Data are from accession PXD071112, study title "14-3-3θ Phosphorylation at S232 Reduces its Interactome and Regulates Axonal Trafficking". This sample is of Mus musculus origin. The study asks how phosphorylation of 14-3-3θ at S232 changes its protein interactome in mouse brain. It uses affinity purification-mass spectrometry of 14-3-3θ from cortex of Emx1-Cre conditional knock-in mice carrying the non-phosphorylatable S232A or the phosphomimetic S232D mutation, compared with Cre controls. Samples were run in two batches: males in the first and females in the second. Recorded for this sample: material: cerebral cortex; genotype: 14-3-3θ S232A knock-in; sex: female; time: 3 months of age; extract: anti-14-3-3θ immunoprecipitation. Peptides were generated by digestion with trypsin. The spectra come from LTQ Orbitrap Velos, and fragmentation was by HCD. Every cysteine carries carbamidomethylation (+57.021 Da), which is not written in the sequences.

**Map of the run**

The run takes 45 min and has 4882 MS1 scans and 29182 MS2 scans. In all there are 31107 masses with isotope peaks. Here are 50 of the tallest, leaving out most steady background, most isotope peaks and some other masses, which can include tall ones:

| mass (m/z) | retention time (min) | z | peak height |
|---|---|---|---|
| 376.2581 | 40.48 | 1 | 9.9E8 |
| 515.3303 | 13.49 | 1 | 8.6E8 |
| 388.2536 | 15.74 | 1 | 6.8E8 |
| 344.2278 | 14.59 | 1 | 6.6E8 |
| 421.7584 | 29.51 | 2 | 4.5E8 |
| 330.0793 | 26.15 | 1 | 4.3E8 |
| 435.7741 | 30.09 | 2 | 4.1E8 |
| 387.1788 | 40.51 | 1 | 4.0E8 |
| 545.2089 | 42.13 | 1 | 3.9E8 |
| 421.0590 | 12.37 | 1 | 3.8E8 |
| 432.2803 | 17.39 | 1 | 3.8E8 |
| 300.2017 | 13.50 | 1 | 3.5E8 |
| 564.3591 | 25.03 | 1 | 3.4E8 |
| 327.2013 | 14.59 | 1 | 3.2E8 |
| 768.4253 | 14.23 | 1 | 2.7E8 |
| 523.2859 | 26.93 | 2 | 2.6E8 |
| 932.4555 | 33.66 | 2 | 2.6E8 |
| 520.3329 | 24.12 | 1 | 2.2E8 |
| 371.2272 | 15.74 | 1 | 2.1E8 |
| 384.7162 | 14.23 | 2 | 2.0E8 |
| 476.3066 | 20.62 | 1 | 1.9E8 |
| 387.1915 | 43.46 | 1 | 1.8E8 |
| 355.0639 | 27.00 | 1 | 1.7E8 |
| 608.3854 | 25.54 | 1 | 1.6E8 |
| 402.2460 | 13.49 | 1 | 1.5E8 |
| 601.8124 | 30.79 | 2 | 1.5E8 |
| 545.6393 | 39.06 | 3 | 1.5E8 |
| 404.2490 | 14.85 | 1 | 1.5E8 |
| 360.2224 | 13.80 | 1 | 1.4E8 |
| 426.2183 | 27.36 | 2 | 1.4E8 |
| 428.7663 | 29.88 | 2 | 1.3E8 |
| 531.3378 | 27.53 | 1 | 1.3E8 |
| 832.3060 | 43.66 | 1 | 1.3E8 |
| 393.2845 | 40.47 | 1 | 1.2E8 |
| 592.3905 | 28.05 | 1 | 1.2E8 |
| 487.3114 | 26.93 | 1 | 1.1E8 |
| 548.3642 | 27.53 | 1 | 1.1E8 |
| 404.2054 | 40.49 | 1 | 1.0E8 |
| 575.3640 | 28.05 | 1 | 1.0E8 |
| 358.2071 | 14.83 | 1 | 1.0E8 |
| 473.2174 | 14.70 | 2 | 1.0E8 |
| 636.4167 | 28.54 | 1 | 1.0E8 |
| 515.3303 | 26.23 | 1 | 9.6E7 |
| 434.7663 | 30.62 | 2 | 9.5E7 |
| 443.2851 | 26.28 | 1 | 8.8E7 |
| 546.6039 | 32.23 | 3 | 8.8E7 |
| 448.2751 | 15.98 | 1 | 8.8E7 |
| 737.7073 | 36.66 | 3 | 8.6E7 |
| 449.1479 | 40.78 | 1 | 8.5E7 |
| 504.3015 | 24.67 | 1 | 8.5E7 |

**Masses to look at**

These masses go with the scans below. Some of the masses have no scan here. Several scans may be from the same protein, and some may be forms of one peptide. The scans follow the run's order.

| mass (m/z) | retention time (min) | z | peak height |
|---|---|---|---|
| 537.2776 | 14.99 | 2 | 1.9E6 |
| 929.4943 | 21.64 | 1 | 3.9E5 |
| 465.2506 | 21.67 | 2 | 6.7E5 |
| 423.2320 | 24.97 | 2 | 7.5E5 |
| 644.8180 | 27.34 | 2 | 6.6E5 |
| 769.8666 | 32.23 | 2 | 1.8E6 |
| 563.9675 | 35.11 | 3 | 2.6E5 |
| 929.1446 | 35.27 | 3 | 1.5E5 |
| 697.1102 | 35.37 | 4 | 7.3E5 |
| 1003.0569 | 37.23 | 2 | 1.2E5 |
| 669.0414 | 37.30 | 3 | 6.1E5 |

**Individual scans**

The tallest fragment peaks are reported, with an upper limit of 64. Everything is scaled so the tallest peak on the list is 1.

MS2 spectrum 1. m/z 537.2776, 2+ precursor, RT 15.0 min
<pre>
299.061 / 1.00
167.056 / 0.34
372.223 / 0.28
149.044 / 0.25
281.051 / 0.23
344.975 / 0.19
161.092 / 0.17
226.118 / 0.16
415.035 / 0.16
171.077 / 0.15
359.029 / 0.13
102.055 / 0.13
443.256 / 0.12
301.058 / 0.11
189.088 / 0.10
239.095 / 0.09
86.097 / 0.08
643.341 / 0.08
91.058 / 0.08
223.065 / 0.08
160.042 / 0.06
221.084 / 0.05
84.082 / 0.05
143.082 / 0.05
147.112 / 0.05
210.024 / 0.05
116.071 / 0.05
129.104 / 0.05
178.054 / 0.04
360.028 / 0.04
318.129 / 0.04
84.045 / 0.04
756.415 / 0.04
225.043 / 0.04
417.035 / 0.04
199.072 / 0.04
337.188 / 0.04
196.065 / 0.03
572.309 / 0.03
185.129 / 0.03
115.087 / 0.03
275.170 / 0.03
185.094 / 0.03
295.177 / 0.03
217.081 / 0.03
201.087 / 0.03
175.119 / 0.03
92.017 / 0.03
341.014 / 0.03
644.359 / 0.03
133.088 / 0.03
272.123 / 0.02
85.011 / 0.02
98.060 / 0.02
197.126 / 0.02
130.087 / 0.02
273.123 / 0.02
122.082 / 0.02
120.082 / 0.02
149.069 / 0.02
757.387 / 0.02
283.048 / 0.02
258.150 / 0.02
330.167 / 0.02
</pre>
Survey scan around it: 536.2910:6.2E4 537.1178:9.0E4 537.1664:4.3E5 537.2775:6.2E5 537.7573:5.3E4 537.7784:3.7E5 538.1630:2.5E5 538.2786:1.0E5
Best candidate: TSELAEAPQK
Conf.: 99%
Not ruled out: nothing close
Peaks accounted for:
ion	m/z
immonium E-18	84.045
immonium K-17	84.082
immonium L/I	86.097
immonium E	102.055
y1-18	129.104
y1-17	130.087
y1	147.112
a2	161.092
b2-18	171.077
b2	189.088
y2-17	258.150
AEA internal	272.123
y2	275.170
b3	318.129
SEL internal	330.167
y3	372.223
y4	443.256
y5	572.309
y6	643.341
y7	756.415

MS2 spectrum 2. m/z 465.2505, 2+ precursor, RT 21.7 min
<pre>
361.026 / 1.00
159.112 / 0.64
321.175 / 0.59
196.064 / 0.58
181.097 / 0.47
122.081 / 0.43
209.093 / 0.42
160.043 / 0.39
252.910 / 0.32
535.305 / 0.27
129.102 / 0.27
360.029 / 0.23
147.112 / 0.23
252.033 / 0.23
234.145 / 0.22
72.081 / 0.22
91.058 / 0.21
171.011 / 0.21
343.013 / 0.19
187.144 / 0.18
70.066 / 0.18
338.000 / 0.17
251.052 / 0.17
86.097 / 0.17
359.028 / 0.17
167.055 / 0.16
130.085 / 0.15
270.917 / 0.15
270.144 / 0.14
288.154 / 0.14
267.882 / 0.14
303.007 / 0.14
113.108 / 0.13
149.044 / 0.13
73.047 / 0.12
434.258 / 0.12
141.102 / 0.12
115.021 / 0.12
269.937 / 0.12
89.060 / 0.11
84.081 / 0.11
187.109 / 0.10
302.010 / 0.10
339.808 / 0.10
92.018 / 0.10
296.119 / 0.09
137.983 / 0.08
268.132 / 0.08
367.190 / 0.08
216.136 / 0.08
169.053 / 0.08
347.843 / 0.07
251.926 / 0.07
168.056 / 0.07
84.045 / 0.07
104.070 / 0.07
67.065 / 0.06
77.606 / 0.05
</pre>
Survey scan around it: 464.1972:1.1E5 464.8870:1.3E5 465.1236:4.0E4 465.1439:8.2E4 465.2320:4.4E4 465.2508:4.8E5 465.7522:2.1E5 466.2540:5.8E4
Best candidate: [Gln->pyro-Glu]-QPSVTISSK
Conf.: 99%
Not ruled out: nothing close
Peaks accounted for:
ion	m/z
immonium P	70.066
immonium V	72.081
a1	84.045
immonium K-17	84.081
immonium L/I	86.097
y1-18	129.102
y1-17	130.085
y1	147.112
a2	181.097
b2	209.093
y2-18	216.136
y2	234.145
a3	268.132
SVT-18 internal	270.144
SVT internal	288.154
b3	296.119
y3	321.175
y4	434.258
y5	535.305

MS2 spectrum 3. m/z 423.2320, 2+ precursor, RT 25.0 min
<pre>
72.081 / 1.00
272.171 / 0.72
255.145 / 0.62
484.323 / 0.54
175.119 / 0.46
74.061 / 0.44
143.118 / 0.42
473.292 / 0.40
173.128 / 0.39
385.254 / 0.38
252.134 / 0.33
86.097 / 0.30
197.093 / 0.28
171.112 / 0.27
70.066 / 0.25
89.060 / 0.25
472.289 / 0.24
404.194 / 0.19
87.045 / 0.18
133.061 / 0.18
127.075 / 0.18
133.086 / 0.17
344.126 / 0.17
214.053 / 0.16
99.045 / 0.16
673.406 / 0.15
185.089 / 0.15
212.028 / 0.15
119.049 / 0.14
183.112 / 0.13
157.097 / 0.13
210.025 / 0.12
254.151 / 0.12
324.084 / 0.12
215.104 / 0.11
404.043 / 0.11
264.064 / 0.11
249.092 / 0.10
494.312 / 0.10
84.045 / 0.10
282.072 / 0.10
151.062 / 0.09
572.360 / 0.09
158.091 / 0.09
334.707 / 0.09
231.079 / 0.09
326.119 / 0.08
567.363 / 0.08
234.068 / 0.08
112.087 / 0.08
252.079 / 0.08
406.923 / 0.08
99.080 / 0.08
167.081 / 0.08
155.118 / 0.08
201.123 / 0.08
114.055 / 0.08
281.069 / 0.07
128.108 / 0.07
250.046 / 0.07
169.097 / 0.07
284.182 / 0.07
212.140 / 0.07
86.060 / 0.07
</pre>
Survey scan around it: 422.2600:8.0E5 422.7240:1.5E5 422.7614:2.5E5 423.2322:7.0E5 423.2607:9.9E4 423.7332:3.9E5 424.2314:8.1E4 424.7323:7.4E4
Best candidate: [Acetyl]-ATM[Oxidation]VLPR
Conf.: 99%
Not ruled out: nothing close
Peaks accounted for:
ion	m/z
immonium P	70.066
immonium V	72.081
immonium T	74.061
a1	86.060
immonium L/I	86.097
immonium R-17	112.087
b1	114.055
y1-17	158.091
y1	175.119
b2-18	197.093
b2	215.104
TM[Oxidation]-18 internal	231.079
TM[Oxidation] internal	249.092
y2-17	255.145
y2	272.171
b3-18	344.126
y3	385.254
y4	484.323
y5-64	567.363

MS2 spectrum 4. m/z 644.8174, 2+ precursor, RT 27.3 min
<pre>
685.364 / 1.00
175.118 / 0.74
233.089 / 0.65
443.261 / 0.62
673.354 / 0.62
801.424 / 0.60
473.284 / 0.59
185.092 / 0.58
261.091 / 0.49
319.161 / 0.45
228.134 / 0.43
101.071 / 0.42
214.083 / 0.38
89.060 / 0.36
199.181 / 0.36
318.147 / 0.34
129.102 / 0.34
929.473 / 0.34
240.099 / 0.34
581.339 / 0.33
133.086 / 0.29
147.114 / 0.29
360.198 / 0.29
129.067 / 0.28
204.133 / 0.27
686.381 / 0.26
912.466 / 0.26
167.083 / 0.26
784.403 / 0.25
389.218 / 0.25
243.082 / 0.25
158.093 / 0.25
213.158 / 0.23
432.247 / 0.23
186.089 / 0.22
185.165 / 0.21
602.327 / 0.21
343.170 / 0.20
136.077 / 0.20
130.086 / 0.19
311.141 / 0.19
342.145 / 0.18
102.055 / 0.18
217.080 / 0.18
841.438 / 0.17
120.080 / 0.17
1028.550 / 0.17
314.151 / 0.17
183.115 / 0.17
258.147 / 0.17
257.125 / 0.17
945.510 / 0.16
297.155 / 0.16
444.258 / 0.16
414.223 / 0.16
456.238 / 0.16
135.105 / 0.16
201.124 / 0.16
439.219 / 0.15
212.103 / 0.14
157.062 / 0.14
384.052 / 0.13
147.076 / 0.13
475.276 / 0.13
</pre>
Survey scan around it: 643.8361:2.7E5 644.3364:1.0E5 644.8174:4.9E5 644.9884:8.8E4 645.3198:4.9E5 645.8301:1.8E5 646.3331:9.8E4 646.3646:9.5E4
Best candidate: EMVQQAELGQR
Conf.: 99%
Not ruled out: nothing close
Peaks accounted for:
ion	m/z
immonium Q	101.071
a1	102.055
y1-17	158.093
y1	175.118
b2-18	243.082
b2	261.091
b3-18	342.145
y3-17	343.170
y3	360.198
y8-18^2+	456.238
y4	473.284
y5	602.327
y7-17	784.403
y7	801.424
y8	929.473
y9	1028.550

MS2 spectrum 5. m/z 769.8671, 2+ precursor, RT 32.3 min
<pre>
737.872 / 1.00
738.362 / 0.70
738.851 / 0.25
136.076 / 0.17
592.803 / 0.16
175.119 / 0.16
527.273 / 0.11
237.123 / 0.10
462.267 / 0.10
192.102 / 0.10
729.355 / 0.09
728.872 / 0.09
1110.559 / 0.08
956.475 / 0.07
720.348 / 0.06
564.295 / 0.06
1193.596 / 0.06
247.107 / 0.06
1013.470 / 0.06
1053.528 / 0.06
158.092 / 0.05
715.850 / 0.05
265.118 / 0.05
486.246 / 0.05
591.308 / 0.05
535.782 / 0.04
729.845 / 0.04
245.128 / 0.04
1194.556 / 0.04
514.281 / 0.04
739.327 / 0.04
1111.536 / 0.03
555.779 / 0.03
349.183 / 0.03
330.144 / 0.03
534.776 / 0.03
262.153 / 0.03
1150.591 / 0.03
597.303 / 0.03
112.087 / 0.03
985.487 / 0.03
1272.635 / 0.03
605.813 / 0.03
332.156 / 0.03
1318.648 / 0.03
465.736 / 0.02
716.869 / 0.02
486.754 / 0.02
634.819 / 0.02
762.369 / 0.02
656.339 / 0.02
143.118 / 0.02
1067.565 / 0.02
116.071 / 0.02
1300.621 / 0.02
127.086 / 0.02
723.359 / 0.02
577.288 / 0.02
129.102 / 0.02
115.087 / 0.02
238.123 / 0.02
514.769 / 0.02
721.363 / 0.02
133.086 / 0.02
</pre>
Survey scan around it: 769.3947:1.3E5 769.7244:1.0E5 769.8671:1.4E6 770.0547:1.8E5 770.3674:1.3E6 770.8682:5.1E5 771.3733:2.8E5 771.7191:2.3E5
Best candidate: YTM[Oxidation]GPPREELSSR
Conf.: 99%
Not ruled out: nothing close
Peaks accounted for:
ion	m/z
immonium R-17	112.087
immonium Y	136.076
y1-17	158.092
y1	175.119
a2	237.123
y2-17	245.128
b2-18	247.107
y2	262.153
b2	265.118
y3-17	332.156
y3	349.183
y4	462.267
y9-17^2+	527.273
y9^2+	535.782
y10-17^2+	555.779
y10^2+	564.295
y5	591.308
y6	720.348
parent-64^2+	737.872
y8-17	956.475
b9-64	1013.470
y9-17	1053.528
y10-17	1110.559
b12-64	1300.621

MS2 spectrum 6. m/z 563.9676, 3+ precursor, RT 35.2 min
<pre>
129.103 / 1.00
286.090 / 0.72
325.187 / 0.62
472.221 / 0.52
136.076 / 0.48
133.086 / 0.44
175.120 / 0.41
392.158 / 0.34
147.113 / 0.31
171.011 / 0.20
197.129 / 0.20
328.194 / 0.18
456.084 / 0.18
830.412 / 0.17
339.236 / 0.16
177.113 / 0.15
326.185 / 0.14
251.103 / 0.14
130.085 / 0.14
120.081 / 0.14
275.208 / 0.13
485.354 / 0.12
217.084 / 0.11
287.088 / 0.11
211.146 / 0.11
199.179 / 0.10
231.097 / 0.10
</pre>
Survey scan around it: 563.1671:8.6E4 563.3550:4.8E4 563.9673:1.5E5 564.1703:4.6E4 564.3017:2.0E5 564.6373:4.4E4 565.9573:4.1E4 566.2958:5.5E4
Best candidate: [Delta:H(2)C(2)]-LGQM[Oxidation]IVDYENPLKK
Conf.: 40%
Not ruled out: nothing close
Peaks accounted for:
ion	m/z
y1-18	129.103
y1-17	130.085
immonium Y	136.076
y1	147.113
b2	197.129
y2	275.208
b3	325.187
b4	472.221

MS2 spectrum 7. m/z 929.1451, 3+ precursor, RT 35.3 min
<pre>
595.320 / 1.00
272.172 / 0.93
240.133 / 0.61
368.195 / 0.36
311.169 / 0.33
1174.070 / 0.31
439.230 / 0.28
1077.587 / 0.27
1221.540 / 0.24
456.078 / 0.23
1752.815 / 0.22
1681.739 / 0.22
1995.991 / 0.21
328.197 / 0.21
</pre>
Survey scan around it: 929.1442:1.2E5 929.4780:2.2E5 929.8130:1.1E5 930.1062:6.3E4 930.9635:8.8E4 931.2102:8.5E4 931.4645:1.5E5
Best candidate: APAAQPPAEHGPPPPRPAPGPAEPPEPR
Conf.: 60%
Not ruled out: nothing close
Peaks accounted for:
ion	m/z
b3	240.133
y2	272.172
b4	311.169
PAAQ internal	368.195
b5	439.230
y5	595.320

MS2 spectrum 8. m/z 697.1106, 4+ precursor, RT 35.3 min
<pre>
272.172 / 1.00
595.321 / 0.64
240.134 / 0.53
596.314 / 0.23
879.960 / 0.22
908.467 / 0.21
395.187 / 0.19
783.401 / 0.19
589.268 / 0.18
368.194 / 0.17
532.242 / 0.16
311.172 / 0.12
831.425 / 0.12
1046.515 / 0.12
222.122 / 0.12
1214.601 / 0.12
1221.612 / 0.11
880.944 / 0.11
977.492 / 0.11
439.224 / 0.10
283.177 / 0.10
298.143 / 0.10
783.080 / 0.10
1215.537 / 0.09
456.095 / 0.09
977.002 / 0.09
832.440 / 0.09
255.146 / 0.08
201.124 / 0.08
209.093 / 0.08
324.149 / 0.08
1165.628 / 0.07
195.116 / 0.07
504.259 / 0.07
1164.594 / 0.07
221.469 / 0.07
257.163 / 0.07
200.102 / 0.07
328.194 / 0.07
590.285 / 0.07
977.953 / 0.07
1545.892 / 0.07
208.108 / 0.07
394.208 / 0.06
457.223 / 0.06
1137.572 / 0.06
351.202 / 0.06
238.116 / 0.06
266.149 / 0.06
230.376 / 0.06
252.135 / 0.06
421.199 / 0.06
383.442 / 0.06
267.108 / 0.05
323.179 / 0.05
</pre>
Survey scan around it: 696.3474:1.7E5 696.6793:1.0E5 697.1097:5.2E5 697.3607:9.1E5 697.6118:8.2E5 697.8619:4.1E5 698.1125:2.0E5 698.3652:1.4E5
Best candidate: APAAQPPAEHGPPPPRPAPGPAEPPEPR
Conf.: 90%
Not ruled out: nothing close
Peaks accounted for:
ion	m/z
AQ internal	200.102
b3-18	222.122
b3	240.134
GPP internal	252.135
y2-17	255.146
PPA internal	266.149
EH internal	267.108
y2	272.172
a4	283.177
b4	311.172
PAAQ internal	368.194
AQPP internal	394.208
b5	439.224
PPAEHG internal	589.268
y5	595.321
y23^3+	783.080
y17^2+	879.960
y18^2+	908.467
y19^2+	977.002
y10	1046.515
y12	1214.601
b13	1221.612

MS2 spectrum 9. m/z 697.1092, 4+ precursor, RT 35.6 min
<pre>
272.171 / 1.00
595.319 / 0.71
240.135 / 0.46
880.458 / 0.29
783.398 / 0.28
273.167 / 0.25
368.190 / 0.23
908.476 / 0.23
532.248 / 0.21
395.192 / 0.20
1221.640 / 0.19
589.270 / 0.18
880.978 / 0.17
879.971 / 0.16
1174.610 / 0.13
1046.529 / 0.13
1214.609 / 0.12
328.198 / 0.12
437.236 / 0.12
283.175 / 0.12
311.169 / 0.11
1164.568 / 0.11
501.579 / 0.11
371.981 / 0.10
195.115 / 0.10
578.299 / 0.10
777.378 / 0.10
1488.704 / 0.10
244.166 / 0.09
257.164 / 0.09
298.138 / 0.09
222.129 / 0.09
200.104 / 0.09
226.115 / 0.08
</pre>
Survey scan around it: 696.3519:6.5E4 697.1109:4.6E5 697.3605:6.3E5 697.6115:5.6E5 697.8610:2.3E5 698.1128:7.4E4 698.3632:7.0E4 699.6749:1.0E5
The same precursor as scan 8 and at about the same time. The peaks in common include that scan's b3, b4, y2, y5, y10, y12, y17^2+ and y18^2+.
Best candidate: APAAQPPAEHGPPPPRPAPGPAEPPEPR
Conf.: 90%
Not ruled out: nothing close
Peaks accounted for:
ion	m/z
AQ internal	200.104
b3	240.135
y2	272.171
a4	283.175
PAE internal	298.138
b4	311.169
PAAQ internal	368.190
PPAE internal	395.192
PPAEH internal	532.248
y5-17	578.299
PPAEHG internal	589.270
y5	595.319
y7-18	777.378
y17^2+	879.971
y18^2+	908.476
y10	1046.529
y12	1214.609

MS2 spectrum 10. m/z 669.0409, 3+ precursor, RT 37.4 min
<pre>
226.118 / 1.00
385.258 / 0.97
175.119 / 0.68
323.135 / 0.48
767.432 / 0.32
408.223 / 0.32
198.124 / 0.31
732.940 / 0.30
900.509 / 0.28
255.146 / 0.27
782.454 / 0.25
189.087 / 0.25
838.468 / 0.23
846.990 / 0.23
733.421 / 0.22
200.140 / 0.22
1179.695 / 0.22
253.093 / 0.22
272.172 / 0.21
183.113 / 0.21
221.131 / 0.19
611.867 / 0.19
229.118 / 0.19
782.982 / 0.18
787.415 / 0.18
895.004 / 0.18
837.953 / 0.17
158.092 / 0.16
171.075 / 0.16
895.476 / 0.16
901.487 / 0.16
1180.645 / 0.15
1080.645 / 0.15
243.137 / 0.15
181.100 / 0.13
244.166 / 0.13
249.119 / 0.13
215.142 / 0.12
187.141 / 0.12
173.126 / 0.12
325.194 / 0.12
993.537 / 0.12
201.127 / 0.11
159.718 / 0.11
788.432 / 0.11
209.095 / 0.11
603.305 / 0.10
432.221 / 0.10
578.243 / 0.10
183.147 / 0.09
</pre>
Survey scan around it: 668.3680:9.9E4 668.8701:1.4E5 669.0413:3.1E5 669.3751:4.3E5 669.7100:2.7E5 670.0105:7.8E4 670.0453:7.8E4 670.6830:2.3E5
Best candidate: SEPQVEIIVSRPIGDIPR
Conf.: 90%
Not ruled out: nothing close
Peaks accounted for:
ion	m/z
y1-17	158.092
y1	175.119
a2	189.087
y2-17	255.146
y2	272.172
y3	385.258
y11^2+	611.867
y13^2+	732.940
y7	767.432
y14^2+	782.454
y16^2+	895.004
y9-17	993.537

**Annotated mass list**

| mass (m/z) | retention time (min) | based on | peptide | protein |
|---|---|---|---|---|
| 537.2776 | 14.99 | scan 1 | TSELAEAPQK | Ccdc88a |
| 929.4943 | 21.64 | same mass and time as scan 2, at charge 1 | [Gln->pyro-Glu]-QPSVTISSK | Nefm |
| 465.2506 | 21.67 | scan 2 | [Gln->pyro-Glu]-QPSVTISSK | Nefm |
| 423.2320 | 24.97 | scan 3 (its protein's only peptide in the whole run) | [Acetyl]-ATM[Oxidation]VLPR | Klc2 (rests on one peptide) |
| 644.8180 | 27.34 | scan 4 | EMVQQAELGQR | Hcn2 |
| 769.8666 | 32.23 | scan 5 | YTM[Oxidation]GPPREELSSR | - |
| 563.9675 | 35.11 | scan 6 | [Delta:H(2)C(2)]-LGQM[Oxidation]IVDYENPLKK (only a guess) | Nckap1, if the peptide is right |
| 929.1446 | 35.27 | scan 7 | APAAQPPAEHGPPPPRPAPGPAEPPEPR (uncertain) | Rims1, if the peptide is right |
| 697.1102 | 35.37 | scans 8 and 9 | APAAQPPAEHGPPPPRPAPGPAEPPEPR | Rims1 |
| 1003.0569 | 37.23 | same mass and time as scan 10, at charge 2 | SEPQVEIIVSRPIGDIPR | Rims1 |
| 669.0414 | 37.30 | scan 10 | SEPQVEIIVSRPIGDIPR | Rims1 |

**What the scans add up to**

- Scans 8, 9 and 10: 2 peptides of Regulating synaptic membrane exocytosis 1 (Rims1, F6VBV0). These scans cover residues 452-479 and 694-711 of its 1666 residues. Scan 7 may belong here too.